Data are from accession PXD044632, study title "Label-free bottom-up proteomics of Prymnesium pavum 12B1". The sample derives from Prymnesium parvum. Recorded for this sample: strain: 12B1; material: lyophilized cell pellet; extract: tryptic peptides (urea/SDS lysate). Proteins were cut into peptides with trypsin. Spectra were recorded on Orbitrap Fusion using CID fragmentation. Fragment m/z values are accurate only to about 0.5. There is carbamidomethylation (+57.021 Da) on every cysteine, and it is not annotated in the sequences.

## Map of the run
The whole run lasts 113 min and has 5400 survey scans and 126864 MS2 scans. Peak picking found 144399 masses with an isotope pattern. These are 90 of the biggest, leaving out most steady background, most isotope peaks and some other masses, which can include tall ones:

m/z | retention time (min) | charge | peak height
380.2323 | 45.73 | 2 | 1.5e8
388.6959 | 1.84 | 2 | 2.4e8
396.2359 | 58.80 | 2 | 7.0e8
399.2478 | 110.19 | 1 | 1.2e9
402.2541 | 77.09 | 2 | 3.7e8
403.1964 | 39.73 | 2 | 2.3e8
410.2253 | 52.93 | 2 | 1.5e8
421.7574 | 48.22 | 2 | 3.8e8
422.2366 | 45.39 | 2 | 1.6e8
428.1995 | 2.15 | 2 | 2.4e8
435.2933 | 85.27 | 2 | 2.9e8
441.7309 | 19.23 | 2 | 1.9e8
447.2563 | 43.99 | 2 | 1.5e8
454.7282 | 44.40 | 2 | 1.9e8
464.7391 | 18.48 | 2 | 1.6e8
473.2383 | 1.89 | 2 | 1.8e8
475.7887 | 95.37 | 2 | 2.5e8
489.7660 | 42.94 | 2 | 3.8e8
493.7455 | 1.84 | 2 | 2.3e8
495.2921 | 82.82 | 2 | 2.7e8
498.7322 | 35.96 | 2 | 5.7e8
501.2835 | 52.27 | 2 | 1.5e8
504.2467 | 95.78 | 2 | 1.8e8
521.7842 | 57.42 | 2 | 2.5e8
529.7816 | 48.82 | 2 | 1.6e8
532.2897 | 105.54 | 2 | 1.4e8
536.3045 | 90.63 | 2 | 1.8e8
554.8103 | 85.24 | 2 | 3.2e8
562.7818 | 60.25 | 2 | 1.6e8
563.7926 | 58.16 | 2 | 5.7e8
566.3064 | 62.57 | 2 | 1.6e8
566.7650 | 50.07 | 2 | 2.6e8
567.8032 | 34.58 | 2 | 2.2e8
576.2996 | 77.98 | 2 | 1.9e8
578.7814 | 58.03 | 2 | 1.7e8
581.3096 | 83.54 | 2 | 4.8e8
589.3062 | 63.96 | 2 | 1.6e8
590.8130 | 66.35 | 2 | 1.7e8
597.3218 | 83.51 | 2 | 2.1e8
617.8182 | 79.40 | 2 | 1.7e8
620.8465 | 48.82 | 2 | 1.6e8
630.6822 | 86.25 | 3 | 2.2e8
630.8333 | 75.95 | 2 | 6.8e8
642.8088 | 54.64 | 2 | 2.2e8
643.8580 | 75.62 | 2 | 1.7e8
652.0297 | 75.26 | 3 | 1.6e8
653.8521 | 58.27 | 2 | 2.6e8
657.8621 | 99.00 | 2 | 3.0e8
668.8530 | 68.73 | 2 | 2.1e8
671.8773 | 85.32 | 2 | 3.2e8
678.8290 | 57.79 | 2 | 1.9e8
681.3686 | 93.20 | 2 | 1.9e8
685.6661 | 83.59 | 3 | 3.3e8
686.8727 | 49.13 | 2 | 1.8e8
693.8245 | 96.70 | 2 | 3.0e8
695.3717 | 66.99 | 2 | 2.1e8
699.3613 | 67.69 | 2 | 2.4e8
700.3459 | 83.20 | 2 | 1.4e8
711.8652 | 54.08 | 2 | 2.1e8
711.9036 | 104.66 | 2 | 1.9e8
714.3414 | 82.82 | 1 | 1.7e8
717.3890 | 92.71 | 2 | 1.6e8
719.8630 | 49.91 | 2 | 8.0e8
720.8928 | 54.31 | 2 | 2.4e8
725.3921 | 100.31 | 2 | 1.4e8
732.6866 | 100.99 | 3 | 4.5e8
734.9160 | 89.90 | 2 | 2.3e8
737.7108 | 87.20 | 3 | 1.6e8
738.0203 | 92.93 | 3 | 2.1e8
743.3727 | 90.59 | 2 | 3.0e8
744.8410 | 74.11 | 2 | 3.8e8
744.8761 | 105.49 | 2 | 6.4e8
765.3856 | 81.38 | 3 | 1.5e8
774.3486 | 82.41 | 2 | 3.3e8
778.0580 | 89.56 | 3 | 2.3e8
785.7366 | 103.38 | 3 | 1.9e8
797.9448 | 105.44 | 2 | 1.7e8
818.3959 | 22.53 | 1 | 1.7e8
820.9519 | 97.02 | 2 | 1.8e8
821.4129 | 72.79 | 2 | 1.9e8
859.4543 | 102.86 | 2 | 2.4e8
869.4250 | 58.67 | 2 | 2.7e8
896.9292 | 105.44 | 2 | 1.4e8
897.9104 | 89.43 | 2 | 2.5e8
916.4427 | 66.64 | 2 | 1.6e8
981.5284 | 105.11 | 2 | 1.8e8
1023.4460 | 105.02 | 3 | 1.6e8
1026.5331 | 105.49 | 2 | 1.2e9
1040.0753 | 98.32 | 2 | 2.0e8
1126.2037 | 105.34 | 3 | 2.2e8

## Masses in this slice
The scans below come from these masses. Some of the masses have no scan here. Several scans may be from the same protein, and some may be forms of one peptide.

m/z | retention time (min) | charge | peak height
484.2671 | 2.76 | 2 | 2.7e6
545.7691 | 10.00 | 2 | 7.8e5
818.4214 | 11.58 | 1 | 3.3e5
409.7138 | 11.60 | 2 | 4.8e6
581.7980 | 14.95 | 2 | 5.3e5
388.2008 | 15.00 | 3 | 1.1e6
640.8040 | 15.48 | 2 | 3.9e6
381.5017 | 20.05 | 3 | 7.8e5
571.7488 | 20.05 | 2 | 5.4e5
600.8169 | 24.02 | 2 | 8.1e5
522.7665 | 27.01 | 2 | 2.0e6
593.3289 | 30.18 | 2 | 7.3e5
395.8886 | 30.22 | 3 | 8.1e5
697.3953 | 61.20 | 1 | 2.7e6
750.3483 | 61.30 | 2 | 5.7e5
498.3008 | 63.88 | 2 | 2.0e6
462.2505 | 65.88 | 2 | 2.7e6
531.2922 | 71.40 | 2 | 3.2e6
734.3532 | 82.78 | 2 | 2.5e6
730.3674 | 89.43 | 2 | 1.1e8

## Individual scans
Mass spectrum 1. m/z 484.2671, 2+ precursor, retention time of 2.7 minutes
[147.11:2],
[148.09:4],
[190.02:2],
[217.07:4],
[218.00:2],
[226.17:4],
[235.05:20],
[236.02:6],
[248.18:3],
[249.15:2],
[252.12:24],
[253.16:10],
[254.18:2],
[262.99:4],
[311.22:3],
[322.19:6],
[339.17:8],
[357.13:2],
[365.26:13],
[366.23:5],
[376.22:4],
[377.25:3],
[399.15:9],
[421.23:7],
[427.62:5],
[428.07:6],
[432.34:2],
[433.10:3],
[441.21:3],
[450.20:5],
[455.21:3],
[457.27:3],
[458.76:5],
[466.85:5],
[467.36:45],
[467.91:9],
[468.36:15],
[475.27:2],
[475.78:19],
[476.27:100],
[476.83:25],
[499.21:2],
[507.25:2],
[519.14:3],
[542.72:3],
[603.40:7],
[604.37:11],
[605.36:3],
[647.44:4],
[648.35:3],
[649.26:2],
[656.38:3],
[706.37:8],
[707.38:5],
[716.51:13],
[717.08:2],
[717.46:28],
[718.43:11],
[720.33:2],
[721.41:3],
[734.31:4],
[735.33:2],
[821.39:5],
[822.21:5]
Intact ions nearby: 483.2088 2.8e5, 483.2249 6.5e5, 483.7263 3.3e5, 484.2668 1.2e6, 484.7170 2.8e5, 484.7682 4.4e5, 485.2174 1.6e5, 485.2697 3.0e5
Peptide call: NHIQVQTK
Assignment confidence: high, 99%
Source protein: Eukaryotic translation initiation factor 3 subunit A (AB1Y20_015703, A0AB34JZA6)
Peak assignments: [(252.12, "b2"), (235.05, "b2-NH3"), (365.26, "b3"), (716.51, "y6"), (603.40, "y5"), (821.39, "b7"), (366.23, "b3 isotope"), (376.22, "y3"), (248.18, "y2"), (147.11, "y1")]

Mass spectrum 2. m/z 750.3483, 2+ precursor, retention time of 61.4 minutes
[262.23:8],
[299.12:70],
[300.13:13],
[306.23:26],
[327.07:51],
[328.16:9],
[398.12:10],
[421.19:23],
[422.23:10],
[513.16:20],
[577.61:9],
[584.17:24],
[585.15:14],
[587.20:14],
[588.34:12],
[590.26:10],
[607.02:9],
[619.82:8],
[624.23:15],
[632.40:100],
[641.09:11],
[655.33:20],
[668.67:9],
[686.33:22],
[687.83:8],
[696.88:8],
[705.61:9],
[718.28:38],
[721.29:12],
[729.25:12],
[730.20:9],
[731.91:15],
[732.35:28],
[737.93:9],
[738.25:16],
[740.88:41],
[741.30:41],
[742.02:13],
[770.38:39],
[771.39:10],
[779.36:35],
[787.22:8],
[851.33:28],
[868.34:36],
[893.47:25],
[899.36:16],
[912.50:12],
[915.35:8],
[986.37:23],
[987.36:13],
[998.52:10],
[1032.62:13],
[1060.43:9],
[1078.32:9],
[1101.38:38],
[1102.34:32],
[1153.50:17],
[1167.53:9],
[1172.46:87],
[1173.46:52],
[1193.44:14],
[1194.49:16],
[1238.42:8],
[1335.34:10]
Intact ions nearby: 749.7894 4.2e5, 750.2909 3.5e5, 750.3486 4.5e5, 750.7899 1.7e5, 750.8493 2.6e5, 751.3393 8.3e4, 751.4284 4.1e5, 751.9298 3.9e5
Peptide call: M[Oxidation]AQM[Oxidation]LNFPTTASR
Assignment confidence: high, 99%
Source protein: Eukaryotic translation initiation factor 3 subunit A (AB1Y20_015703, A0AB34JZA6)
Peak assignments: [(632.40, "y6"), (741.30, "parent-H2O++"), (868.34, "b7"), (779.36, "y7"), (851.33, "b7-NH3"), (893.47, "y8"), (1153.50, "y10"), (721.29, "b6"), (590.26, "b5-NH3"), (1167.53, "b10"), (1238.42, "b11"), (262.23, "y2")]

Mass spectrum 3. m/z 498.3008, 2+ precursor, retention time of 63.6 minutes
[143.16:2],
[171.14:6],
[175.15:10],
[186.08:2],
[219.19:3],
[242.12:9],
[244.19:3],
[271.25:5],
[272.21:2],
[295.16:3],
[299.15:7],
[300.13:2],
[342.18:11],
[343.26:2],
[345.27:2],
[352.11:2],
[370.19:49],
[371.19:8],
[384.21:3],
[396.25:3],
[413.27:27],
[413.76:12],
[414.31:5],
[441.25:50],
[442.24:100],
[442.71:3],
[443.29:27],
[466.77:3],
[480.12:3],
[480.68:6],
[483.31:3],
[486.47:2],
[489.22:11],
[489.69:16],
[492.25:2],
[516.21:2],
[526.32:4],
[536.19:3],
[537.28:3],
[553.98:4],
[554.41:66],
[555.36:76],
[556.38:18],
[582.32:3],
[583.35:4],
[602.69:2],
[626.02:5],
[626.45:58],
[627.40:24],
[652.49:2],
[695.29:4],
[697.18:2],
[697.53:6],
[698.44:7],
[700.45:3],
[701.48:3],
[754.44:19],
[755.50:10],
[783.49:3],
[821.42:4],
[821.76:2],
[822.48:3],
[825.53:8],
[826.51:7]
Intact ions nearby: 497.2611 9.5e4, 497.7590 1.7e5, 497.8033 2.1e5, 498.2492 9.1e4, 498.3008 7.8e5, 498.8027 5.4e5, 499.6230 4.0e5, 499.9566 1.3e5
Peptide call: GLAGAALPAVR
Assignment confidence: high, 99%
Source protein: Eukaryotic translation initiation factor 3 subunit A (AB1Y20_015703, A0AB34JZA6)
Peak assignments: [(442.24, "y4"), (555.36, "y5"), (554.41, "b7"), (626.45, "y6"), (441.25, "b6"), (370.19, "b5"), (413.27, "y9++ or a6"), (627.40, "y6 isotope"), (754.44, "y8"), (556.38, "y5 isotope"), (489.22, "parent-H2O++"), (342.18, "a5"), (175.15, "y1"), (755.50, "y8 isotope"), (242.12, "b3"), (371.19, "b5 isotope"), (825.53, "y9"), (299.15, "b4"), (171.14, "b2"), (697.53, "y7"), (271.25, "a4"), (526.32, "a7"), (821.42, "b10"), (143.16, "a2"), (352.11, "b5-H2O"), (345.27, "y3")]

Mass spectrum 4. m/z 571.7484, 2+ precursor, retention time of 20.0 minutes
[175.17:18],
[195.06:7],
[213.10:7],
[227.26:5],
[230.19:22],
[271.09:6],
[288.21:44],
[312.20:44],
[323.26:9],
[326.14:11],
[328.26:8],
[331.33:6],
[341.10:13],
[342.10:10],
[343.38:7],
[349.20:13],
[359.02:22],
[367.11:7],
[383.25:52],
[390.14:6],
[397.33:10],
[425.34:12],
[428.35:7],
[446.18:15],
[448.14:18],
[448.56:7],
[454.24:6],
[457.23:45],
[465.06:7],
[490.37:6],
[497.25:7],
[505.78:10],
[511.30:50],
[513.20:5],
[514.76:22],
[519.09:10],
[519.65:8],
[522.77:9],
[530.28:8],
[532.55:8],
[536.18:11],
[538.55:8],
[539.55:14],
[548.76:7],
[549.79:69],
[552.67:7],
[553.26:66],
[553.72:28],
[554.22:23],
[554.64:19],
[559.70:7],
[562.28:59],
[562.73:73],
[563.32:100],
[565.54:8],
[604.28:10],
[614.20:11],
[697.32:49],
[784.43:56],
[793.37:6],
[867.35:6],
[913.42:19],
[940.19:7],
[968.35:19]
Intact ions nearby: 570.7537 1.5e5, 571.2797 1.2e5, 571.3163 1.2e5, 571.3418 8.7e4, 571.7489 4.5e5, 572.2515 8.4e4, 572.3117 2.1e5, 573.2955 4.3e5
Peptide call: NDESWQAHR
Assignment confidence: high, 99%
Source protein: Eukaryotic translation initiation factor 3 subunit A (AB1Y20_015703, A0AB34JZA6)
Peak assignments: [(562.73, "parent-H2O++"), (784.43, "y6"), (383.25, "y3"), (511.30, "y4"), (697.32, "y5"), (457.23, "y7++"), (312.20, "y2"), (359.02, "b3"), (230.19, "b2"), (514.76, "y8++"), (913.42, "y7"), (968.35, "b8"), (175.17, "y1"), (446.18, "b4"), (341.10, "b3-H2O"), (349.20, "y5++"), (614.20, "b5-H2O"), (604.28, "a5"), (505.78, "y8-H2O++"), (213.10, "b2-NH3")]

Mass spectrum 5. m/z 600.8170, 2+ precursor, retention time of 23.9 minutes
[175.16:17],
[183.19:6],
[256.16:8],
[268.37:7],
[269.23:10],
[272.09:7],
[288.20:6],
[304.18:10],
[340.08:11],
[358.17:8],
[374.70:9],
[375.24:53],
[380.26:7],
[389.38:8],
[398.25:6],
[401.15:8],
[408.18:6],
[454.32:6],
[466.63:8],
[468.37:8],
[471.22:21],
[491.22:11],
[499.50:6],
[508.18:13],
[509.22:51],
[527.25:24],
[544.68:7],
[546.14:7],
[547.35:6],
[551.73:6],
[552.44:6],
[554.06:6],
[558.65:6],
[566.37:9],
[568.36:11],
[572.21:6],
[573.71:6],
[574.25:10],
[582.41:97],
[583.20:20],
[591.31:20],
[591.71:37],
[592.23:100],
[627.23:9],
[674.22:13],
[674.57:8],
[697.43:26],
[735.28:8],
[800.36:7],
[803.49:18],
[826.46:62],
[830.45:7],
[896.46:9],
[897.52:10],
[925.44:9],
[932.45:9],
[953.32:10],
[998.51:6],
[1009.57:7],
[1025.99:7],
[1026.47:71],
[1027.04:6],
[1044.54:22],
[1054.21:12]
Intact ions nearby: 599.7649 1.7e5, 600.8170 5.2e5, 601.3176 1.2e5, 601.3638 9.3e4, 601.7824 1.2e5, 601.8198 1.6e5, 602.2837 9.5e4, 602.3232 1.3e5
Peptide call: RIQEAVEAER
Assignment confidence: high, 99%
Source protein: Eukaryotic translation initiation factor 3 subunit A (AB1Y20_015703, A0AB34JZA6)
Peak assignments: [(592.23, "parent-H2O++"), (1026.47, "b9"), (826.46, "b7"), (375.24, "y3"), (509.22, "b4-H2O"), (697.43, "b6"), (527.25, "b4"), (1044.54, "y9"), (803.49, "y7"), (175.16, "y1"), (674.22, "y6"), (304.18, "y2"), (897.52, "b8"), (358.17, "y3-NH3"), (380.26, "b3-H2O"), (1009.57, "b9-NH3"), (998.51, "a9"), (398.25, "b3")]

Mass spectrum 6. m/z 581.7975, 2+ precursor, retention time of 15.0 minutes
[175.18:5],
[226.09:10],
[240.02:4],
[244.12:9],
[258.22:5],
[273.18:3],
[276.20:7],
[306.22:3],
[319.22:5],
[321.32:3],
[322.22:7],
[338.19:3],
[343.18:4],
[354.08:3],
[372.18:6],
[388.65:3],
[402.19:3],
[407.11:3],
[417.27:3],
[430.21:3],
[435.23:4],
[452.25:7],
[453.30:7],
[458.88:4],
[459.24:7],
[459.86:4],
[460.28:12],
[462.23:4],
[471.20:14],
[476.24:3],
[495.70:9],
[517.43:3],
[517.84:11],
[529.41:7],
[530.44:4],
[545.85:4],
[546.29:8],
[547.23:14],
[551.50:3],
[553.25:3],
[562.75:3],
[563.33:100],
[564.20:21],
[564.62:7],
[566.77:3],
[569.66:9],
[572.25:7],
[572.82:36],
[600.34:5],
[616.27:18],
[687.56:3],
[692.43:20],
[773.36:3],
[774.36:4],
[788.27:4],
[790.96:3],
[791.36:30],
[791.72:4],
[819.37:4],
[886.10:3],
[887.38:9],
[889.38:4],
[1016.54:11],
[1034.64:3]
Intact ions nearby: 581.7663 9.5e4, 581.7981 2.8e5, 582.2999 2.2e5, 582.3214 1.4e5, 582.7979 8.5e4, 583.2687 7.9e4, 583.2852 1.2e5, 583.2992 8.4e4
Peptide call: GADKVETSVEK
Assignment confidence: high, 99%
Source protein: Eukaryotic translation initiation factor 3 subunit A (AB1Y20_015703, A0AB34JZA6)
Peak assignments: [(563.33, "y5"), (572.82, "parent-H2O++"), (791.36, "y7"), (564.20, "y5 isotope"), (692.43, "y6"), (471.20, "b5"), (460.28, "y8++"), (517.84, "y9++"), (1016.54, "b10"), (226.09, "b3-H2O"), (244.12, "b3"), (887.38, "b9"), (546.29, "y5-NH3"), (276.20, "y2"), (372.18, "b4"), (258.22, "y2-H2O"), (600.34, "b6"), (462.23, "y4"), (1034.64, "y9"), (773.36, "y7-H2O")]

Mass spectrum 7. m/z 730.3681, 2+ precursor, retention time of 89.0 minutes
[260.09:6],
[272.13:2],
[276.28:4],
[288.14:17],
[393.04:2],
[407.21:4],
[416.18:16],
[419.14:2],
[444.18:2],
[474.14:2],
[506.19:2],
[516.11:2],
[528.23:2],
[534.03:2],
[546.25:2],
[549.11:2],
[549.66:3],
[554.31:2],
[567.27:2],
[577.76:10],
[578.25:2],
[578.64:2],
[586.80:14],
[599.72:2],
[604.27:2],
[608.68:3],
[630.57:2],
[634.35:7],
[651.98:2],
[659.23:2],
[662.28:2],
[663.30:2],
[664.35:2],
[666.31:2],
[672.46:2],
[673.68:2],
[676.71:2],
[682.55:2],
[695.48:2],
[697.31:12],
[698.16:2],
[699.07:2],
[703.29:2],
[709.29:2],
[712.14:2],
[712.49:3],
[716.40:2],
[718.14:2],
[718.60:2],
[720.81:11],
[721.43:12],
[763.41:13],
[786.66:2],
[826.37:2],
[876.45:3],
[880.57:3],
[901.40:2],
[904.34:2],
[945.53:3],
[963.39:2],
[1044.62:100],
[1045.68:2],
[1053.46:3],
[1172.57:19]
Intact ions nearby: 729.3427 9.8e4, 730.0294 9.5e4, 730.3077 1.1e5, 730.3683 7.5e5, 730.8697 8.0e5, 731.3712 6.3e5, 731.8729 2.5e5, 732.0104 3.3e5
Peptide call: TWQPAIEQVMTR
Assignment confidence: high, 99%
Source protein: Eukaryotic translation initiation factor 3 subunit A (AB1Y20_015703, A0AB34JZA6)
Peak assignments: [(1044.62, "y9"), (1172.57, "y10"), (288.14, "b2"), (416.18, "b3"), (586.80, "y10++"), (763.41, "y6"), (697.31, "b6"), (721.43, "parent-H2O++"), (577.76, "y10-H2O++"), (634.35, "y5"), (260.09, "a2"), (276.28, "y2"), (407.21, "y3"), (876.45, "y7"), (1053.46, "b9"), (698.16, "b6 isotope"), (1045.68, "y9 isotope"), (506.19, "y4"), (567.27, "b5-NH3")]

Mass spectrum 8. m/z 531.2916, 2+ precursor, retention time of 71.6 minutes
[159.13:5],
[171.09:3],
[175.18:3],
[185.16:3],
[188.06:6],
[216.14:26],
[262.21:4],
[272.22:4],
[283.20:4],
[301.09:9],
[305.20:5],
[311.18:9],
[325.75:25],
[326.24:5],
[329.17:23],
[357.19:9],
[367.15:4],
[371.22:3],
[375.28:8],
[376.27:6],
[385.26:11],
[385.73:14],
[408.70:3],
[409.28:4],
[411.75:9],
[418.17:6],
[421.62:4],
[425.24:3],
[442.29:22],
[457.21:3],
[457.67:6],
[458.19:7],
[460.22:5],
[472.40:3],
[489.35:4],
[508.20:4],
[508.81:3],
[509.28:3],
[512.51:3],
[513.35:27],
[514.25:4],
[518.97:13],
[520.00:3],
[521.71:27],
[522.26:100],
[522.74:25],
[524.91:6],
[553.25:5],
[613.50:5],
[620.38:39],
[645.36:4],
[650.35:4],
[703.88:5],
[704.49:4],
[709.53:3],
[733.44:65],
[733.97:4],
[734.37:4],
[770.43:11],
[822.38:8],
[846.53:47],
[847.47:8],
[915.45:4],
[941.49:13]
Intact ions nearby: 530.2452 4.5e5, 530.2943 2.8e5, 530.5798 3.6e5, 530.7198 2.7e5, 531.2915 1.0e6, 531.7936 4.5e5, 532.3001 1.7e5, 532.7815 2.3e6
Peptide call: NTLLSDISAK
Assignment confidence: high, 99%
Source protein: Eukaryotic translation initiation factor 3 subunit A (AB1Y20_015703, A0AB34JZA6)
Peak assignments: [(522.26, "parent-H2O++"), (733.44, "y7"), (846.53, "y8"), (620.38, "y6"), (216.14, "b2"), (329.17, "b3"), (442.29, "b4"), (311.18, "b3-H2O"), (301.09, "a3"), (847.47, "y8 isotope"), (188.06, "a2"), (305.20, "y3"), (915.45, "b9"), (425.24, "b4-NH3")]

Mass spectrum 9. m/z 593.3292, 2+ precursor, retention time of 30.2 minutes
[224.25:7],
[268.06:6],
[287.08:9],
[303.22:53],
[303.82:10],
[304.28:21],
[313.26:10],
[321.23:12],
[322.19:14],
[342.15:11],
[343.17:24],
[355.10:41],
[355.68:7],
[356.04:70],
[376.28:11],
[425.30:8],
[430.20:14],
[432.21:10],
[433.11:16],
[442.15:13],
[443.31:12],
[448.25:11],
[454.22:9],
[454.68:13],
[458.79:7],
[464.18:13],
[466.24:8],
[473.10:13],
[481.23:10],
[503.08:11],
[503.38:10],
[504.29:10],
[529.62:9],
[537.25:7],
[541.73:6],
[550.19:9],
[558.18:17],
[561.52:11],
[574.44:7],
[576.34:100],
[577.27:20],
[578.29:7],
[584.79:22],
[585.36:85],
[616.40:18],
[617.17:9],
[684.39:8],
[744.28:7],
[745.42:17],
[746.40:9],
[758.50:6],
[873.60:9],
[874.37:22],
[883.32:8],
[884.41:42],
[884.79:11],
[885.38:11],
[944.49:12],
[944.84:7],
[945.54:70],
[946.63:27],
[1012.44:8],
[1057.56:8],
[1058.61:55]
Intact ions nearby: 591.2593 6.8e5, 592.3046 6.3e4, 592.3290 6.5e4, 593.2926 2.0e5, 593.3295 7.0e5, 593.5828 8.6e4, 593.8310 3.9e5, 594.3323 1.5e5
Peptide call: KLAEQLAEQR
Assignment confidence: high, 99%
Source protein: Eukaryotic translation initiation factor 3 subunit A (AB1Y20_015703, A0AB34JZA6)
Peak assignments: [(303.22, "y2"), (616.40, "y5"), (442.15, "b4"), (944.49, "y8"), (503.08, "y4"), (432.21, "y3"), (313.26, "b3"), (529.62, "y9++"), (873.60, "y7"), (883.32, "b8"), (425.30, "b4-NH3"), (1057.56, "y9"), (224.25, "b2-H2O"), (744.28, "y6")]

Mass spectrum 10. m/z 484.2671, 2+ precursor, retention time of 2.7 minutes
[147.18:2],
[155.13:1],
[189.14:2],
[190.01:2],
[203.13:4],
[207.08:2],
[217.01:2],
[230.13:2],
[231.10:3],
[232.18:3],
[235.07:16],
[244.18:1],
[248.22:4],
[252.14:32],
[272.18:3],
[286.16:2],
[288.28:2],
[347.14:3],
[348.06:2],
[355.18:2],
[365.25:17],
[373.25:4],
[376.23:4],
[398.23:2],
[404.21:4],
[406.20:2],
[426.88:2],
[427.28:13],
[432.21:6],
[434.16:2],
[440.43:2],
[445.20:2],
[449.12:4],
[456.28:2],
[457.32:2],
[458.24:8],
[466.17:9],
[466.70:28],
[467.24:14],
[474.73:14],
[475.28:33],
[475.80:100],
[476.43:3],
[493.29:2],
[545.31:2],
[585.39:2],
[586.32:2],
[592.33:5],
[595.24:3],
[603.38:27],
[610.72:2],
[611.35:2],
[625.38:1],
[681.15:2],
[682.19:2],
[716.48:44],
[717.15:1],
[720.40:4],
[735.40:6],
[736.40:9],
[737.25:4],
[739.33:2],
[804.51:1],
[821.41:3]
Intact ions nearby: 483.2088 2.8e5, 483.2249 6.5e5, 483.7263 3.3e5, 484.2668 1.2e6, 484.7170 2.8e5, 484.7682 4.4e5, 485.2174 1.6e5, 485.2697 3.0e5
Same precursor as scan 1 and at about the same time. Shared peaks include scan 1's b2, b3, b7, y1, y2, y3, y5 and y6.
Peptide call: NHIQVQTK
Assignment confidence: high, 99%
Source protein: Eukaryotic translation initiation factor 3 subunit A (AB1Y20_015703, A0AB34JZA6)
Peak assignments: [(716.48, "y6"), (252.14, "b2"), (603.38, "y5"), (365.25, "b3"), (235.07, "b2-NH3"), (427.28, "y7++"), (458.24, "y4-NH3"), (592.33, "b5"), (720.40, "b6"), (248.22, "y2"), (376.23, "y3"), (231.10, "y2-NH3"), (821.41, "b7"), (347.14, "b3-H2O"), (457.32, "y4-H2O"), (493.29, "b4"), (147.18, "y1")]

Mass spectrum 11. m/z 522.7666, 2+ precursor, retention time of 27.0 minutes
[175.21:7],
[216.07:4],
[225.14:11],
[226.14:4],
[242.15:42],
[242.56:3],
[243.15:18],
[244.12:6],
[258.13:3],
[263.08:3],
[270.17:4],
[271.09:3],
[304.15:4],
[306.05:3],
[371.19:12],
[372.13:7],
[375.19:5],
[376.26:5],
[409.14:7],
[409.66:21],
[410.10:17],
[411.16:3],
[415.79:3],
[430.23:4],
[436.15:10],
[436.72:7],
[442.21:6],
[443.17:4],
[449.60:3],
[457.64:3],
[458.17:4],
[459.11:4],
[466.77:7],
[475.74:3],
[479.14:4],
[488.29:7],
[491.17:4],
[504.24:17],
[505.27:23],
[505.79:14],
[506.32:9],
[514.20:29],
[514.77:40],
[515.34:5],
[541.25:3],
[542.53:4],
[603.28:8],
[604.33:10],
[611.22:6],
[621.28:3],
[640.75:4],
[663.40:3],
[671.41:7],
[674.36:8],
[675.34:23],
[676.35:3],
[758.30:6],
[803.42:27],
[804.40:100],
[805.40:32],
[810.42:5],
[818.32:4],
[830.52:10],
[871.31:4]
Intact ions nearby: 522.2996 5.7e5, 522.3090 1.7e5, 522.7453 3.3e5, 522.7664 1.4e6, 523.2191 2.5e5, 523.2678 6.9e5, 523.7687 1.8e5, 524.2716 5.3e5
Relative to scan 5, this peptide measures about 156.10 Da lighter. Recurring here: scan 5's y1, y2, y3, y6 and y7. Shifted by that mass: scan 5's b3 to 242.15 (b2 here), b4 to 371.19 (b3 here), b6 to 541.25 (b5 here).
Peptide call: IQEAVEAER
Assignment confidence: high, 99%
Source protein: Eukaryotic translation initiation factor 3 subunit A (AB1Y20_015703, A0AB34JZA6)
Peak assignments: [(242.15, "b2"), (803.42, "y7"), (504.24, "y4"), (371.19, "b3"), (225.14, "b2-NH3"), (674.36, "y6"), (603.28, "y5"), (175.21, "y1"), (442.21, "b4"), (375.19, "y3"), (304.15, "y2"), (541.25, "b5")]

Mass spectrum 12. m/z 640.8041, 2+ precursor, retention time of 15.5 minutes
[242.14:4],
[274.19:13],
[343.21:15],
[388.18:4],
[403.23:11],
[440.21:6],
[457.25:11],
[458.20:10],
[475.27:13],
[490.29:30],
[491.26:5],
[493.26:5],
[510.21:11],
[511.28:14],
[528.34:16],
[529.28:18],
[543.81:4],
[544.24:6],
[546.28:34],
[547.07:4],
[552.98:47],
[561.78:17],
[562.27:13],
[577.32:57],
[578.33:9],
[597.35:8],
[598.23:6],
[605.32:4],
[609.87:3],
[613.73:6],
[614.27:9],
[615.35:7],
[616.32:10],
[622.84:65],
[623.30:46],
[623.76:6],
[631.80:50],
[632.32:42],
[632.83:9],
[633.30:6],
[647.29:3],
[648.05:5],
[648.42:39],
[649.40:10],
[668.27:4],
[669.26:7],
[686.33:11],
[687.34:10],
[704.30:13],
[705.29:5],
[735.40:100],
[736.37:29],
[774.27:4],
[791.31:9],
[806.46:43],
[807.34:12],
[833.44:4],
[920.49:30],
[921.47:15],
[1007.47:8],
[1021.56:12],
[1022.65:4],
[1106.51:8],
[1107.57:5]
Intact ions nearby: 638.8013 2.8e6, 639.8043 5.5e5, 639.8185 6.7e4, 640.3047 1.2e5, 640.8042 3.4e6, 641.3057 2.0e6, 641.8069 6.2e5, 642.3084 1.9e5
Peptide call: ASTTNASASSEVR
Assignment confidence: high, 99%
Source protein: Eukaryotic translation initiation factor 3 subunit A (AB1Y20_015703, A0AB34JZA6)
Peak assignments: [(735.40, "y7"), (577.32, "y5"), (631.80, "parent-H2O++"), (552.98, "y11-H2O++"), (806.46, "y8"), (648.42, "y6"), (546.28, "b6"), (920.49, "y9"), (490.29, "y4"), (736.37, "y7 isotope"), (529.28, "b6-NH3"), (561.78, "y11++"), (528.34, "b6-H2O"), (921.47, "y9 isotope"), (343.21, "b4-H2O"), (511.28, "y10++"), (274.19, "y2"), (475.27, "b5"), (704.30, "b8"), (807.34, "y8 isotope"), (1021.56, "y10"), (457.25, "b5-H2O"), (686.33, "b8-H2O"), (403.23, "y3"), (616.32, "b7-NH3"), (649.40, "y6 isotope"), (791.31, "b9"), (578.33, "y5 isotope"), (1106.51, "b12"), (1007.47, "b11"), (633.30, "b7"), (705.29, "b8 isotope"), (1107.57, "b12 isotope"), (491.26, "y4 isotope"), (1022.65, "y10 isotope"), (242.14, "b3-H2O"), (774.27, "b9-NH3")]

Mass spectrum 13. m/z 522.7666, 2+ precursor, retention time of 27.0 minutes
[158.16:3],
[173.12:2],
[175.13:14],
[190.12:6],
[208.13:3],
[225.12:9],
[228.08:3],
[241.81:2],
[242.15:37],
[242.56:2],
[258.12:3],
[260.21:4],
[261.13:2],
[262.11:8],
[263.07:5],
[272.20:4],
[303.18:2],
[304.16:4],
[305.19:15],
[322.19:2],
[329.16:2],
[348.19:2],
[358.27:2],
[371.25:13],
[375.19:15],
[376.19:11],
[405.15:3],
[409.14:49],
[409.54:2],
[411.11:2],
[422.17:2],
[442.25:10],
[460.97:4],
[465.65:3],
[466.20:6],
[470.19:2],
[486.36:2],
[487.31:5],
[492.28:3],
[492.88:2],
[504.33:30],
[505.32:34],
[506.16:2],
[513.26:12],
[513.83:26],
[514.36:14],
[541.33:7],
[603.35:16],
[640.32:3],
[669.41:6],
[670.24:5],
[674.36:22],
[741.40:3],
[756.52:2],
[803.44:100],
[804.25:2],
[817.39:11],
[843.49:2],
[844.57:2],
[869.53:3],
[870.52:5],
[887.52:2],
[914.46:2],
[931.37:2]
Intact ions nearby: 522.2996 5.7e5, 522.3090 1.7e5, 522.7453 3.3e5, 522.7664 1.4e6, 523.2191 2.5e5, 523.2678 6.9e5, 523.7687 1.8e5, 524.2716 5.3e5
Same precursor as scan 11 and at about the same time. Recurring here: that scan's b5, y1, y2, y3, y4, y5, y6 and y7.
Peptide call: IQEAVEAER
Assignment confidence: high, 99%
Source protein: Eukaryotic translation initiation factor 3 subunit A (AB1Y20_015703, A0AB34JZA6)
Peak assignments: [(803.44, "y7"), (242.15, "b2"), (504.33, "y4"), (513.83, "parent-H2O++"), (674.36, "y6"), (603.35, "y5"), (375.19, "y3"), (175.13, "y1"), (371.25, "b3"), (442.25, "b4"), (225.12, "b2-NH3"), (541.33, "b5"), (487.31, "y4-NH3"), (870.52, "b8"), (304.16, "y2"), (158.16, "y1-NH3"), (741.40, "b7"), (804.25, "y7 isotope")]

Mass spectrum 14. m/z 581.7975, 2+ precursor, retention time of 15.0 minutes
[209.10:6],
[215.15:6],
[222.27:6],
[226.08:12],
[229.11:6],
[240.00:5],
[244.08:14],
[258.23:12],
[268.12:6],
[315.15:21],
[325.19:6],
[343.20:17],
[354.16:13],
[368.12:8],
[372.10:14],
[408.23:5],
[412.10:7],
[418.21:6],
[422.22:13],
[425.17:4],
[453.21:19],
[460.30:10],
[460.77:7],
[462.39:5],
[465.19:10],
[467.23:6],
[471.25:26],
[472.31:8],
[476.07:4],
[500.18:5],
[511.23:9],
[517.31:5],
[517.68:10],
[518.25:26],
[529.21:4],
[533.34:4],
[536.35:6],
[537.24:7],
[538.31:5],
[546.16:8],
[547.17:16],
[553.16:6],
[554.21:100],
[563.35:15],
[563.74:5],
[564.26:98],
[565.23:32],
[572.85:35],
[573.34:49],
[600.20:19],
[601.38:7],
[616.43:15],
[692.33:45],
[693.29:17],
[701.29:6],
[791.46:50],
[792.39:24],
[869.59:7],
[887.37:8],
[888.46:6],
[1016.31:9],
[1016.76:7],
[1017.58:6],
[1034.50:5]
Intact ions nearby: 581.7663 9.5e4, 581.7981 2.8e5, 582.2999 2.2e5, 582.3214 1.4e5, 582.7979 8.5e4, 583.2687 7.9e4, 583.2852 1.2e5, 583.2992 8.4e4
Same precursor as scan 6 and at about the same time. Recurring here: scan 6's b10, y4, y5, y6, y7, y8++, y9 and y9++.
Peptide call: GADKVETSVEK
Assignment confidence: high, 99%
Source protein: Eukaryotic translation initiation factor 3 subunit A (AB1Y20_015703, A0AB34JZA6)
Peak assignments: [(791.46, "y7"), (692.33, "y6"), (572.85, "parent-H2O++"), (471.25, "b5"), (792.39, "y7 isotope"), (600.20, "b6"), (453.21, "b5-H2O"), (693.29, "y6 isotope"), (563.35, "y5"), (244.08, "b3"), (372.10, "b4"), (354.16, "b4-H2O"), (226.08, "b3-H2O"), (258.23, "y2-H2O"), (517.68, "y9++"), (460.30, "y8++"), (1016.31, "b10"), (887.37, "b9"), (472.31, "b5 isotope"), (601.38, "b6 isotope"), (701.29, "b7"), (1034.50, "y9"), (462.39, "y4")]

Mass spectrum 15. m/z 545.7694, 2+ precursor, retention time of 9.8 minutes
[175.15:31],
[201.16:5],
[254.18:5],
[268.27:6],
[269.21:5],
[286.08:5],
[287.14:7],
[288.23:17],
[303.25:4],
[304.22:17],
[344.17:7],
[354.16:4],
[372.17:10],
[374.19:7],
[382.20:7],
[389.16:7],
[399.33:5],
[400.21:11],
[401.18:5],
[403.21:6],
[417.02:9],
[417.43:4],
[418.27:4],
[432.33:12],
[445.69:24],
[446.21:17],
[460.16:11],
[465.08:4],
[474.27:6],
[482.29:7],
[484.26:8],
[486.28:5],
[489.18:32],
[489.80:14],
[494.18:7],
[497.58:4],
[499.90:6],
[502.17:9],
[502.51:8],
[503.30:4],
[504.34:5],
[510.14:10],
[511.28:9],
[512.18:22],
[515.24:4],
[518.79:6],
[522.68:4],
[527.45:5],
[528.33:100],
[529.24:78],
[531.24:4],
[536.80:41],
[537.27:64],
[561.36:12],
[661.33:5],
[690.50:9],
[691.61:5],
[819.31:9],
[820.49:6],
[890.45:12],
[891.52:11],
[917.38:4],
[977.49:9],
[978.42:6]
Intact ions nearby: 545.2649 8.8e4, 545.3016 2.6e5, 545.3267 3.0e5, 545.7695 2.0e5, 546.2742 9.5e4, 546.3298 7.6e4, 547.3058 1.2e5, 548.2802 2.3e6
Peptide call: ISAEEEKER
Assignment confidence: high, 99%
Source protein: Eukaryotic translation initiation factor 3 subunit A (AB1Y20_015703, A0AB34JZA6)
Peak assignments: [(536.80, "parent-H2O++"), (489.18, "y8++"), (175.15, "y1"), (445.69, "y7++"), (512.18, "b5-H2O"), (304.22, "y2"), (432.33, "y3"), (890.45, "y7"), (561.36, "y4"), (819.31, "y6"), (977.49, "y8"), (690.50, "y5"), (287.14, "y2-NH3"), (820.49, "y6 isotope"), (978.42, "y8 isotope"), (201.16, "b2"), (691.61, "y5 isotope"), (254.18, "b3-H2O")]

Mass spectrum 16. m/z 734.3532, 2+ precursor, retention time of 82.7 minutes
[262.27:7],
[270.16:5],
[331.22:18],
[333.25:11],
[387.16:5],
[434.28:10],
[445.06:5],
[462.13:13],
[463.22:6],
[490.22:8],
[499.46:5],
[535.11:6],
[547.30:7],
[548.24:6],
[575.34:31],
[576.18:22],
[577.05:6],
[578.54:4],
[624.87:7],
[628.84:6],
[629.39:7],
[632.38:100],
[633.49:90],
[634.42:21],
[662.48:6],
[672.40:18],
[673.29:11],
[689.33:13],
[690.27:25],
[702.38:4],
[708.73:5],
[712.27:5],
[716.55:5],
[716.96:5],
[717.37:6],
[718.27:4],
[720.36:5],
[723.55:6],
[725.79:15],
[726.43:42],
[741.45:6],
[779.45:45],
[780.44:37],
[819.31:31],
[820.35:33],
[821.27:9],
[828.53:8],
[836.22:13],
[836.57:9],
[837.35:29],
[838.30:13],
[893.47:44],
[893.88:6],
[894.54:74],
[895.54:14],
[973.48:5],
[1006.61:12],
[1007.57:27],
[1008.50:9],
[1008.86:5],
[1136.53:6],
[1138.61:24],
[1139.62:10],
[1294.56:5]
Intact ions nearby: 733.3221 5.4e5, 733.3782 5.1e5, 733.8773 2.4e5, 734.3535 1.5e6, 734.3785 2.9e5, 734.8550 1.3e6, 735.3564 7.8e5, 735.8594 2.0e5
Against scan 2, the neutral mass is about 31.99 Da lighter. Recurring here: that scan's y2, y6, y7 and y8. Moved by the same mass: that scan's b6 to 689.33, b7 to 836.57.
Peptide call: MAQMLNFPTTASR
Assignment confidence: high, 99%
Source protein: Eukaryotic translation initiation factor 3 subunit A (AB1Y20_015703, A0AB34JZA6)
Peak assignments: [(632.38, "y6"), (779.45, "y7"), (893.47, "y8"), (575.34, "b5"), (331.22, "b3"), (672.40, "b6-NH3"), (462.13, "b4"), (689.33, "b6"), (1006.61, "y9"), (333.25, "y3"), (434.28, "y4"), (836.57, "b7"), (262.27, "y2"), (547.30, "a5"), (445.06, "b4-NH3")]

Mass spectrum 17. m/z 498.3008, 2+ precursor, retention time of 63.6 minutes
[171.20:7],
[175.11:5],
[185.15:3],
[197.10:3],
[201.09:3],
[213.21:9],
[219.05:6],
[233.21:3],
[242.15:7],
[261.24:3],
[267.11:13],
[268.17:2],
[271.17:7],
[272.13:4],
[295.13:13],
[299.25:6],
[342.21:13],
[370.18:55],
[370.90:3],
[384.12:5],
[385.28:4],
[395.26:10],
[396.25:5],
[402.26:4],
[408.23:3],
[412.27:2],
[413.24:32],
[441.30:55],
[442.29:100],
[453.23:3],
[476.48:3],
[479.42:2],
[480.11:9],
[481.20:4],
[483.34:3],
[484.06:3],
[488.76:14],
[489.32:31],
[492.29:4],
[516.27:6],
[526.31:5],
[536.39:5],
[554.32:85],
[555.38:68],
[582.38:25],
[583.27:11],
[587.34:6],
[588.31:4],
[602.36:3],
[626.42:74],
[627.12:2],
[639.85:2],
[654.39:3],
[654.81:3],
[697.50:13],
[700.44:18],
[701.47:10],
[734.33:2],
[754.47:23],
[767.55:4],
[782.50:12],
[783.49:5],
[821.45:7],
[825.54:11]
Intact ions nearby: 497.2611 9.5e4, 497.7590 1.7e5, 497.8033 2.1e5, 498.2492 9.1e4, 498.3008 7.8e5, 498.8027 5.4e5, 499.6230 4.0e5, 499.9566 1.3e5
Same precursor as scan 3 and at about the same time. Recurring here: scan 3's b10, y1, y4, y5, y6, y7, y8 and y9.
Peptide call: GLAGAALPAVR
Assignment confidence: high, 99%
Source protein: Eukaryotic translation initiation factor 3 subunit A (AB1Y20_015703, A0AB34JZA6)
Peak assignments: [(442.29, "y4"), (554.32, "b7"), (626.42, "y6"), (555.38, "y5"), (370.18, "b5"), (441.30, "b6"), (413.24, "y9++"), (489.32, "parent-H2O++"), (754.47, "y8"), (697.50, "y7"), (342.21, "a5"), (825.54, "y9"), (242.15, "b3"), (171.20, "b2"), (271.17, "a4"), (821.45, "b10"), (299.25, "b4"), (526.31, "a7"), (175.11, "y1"), (536.39, "b7-H2O")]

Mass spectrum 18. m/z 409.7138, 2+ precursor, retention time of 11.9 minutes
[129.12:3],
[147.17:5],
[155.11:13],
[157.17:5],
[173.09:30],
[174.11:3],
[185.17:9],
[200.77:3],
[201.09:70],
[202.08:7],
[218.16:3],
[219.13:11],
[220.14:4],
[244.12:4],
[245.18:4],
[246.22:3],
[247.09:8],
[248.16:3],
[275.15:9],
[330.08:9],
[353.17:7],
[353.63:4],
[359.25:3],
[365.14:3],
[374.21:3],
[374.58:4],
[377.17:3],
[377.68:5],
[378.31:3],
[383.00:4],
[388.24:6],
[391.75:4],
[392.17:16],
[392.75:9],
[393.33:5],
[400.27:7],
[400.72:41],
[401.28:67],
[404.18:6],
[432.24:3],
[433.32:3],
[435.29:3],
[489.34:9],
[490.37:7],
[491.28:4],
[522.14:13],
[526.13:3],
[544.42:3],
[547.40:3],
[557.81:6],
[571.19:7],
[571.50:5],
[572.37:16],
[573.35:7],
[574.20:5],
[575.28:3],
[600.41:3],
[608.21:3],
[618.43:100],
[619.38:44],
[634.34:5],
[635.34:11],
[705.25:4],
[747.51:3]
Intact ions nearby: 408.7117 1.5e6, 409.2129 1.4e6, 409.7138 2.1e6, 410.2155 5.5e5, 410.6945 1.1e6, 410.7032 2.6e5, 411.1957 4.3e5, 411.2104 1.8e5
Peptide call: AEETIGAK
Assignment confidence: high, 98%
Source protein: Eukaryotic translation initiation factor 3 subunit A (AB1Y20_015703, A0AB34JZA6)
Peak assignments: [(618.43, "y6"), (201.09, "b2"), (619.38, "y6 isotope"), (400.72, "parent-H2O++"), (173.09, "a2"), (489.34, "y5"), (275.15, "y3"), (330.08, "b3"), (388.24, "y4"), (147.17, "y1"), (218.16, "y2"), (600.41, "y6-H2O"), (129.12, "y1-H2O")]

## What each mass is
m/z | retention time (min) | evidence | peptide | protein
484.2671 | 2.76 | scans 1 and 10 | NHIQVQTK | Eukaryotic translation initiation factor 3 subunit A (A0AB34JZA6)
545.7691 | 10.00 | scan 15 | ISAEEEKER | Eukaryotic translation initiation factor 3 subunit A (A0AB34JZA6)
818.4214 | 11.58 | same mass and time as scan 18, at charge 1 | AEETIGAK | Eukaryotic translation initiation factor 3 subunit A (A0AB34JZA6)
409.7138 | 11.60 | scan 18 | AEETIGAK | Eukaryotic translation initiation factor 3 subunit A (A0AB34JZA6)
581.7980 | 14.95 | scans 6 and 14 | GADKVETSVEK | Eukaryotic translation initiation factor 3 subunit A (A0AB34JZA6)
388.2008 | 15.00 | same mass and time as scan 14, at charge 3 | GADKVETSVEK | Eukaryotic translation initiation factor 3 subunit A (A0AB34JZA6)
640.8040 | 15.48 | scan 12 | ASTTNASASSEVR | Eukaryotic translation initiation factor 3 subunit A (A0AB34JZA6)
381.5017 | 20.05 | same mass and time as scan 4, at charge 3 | NDESWQAHR | Eukaryotic translation initiation factor 3 subunit A (A0AB34JZA6)
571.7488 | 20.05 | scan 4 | NDESWQAHR | Eukaryotic translation initiation factor 3 subunit A (A0AB34JZA6)
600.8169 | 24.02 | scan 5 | RIQEAVEAER | Eukaryotic translation initiation factor 3 subunit A (A0AB34JZA6)
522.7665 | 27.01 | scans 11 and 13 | IQEAVEAER | Eukaryotic translation initiation factor 3 subunit A (A0AB34JZA6)
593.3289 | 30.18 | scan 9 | KLAEQLAEQR | Eukaryotic translation initiation factor 3 subunit A (A0AB34JZA6)
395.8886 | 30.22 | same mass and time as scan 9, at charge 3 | KLAEQLAEQR | Eukaryotic translation initiation factor 3 subunit A (A0AB34JZA6)
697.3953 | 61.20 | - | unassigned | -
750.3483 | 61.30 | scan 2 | M[Oxidation]AQM[Oxidation]LNFPTTASR | Eukaryotic translation initiation factor 3 subunit A (A0AB34JZA6)
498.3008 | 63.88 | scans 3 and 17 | GLAGAALPAVR | Eukaryotic translation initiation factor 3 subunit A (A0AB34JZA6)
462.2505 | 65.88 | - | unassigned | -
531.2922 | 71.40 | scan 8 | NTLLSDISAK | Eukaryotic translation initiation factor 3 subunit A (A0AB34JZA6)
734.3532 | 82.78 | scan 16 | MAQMLNFPTTASR | Eukaryotic translation initiation factor 3 subunit A (A0AB34JZA6)
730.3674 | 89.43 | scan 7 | TWQPAIEQVMTR | Eukaryotic translation initiation factor 3 subunit A (A0AB34JZA6)

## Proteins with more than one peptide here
- Scans 1, 2, 3, 4, 5, 6, 7, 8, 9, 10, 11, 12, 13, 14, 15, 16, 17 and 18: 13 peptides of Eukaryotic translation initiation factor 3 subunit A (AB1Y20_015703, A0AB34JZA6). These scans cover residues 41-52, 107-114, 210-217, 360-393, 496-508, 573-581, 626-635, 645-655, 817-826 and 907-915 of its 1132 residues.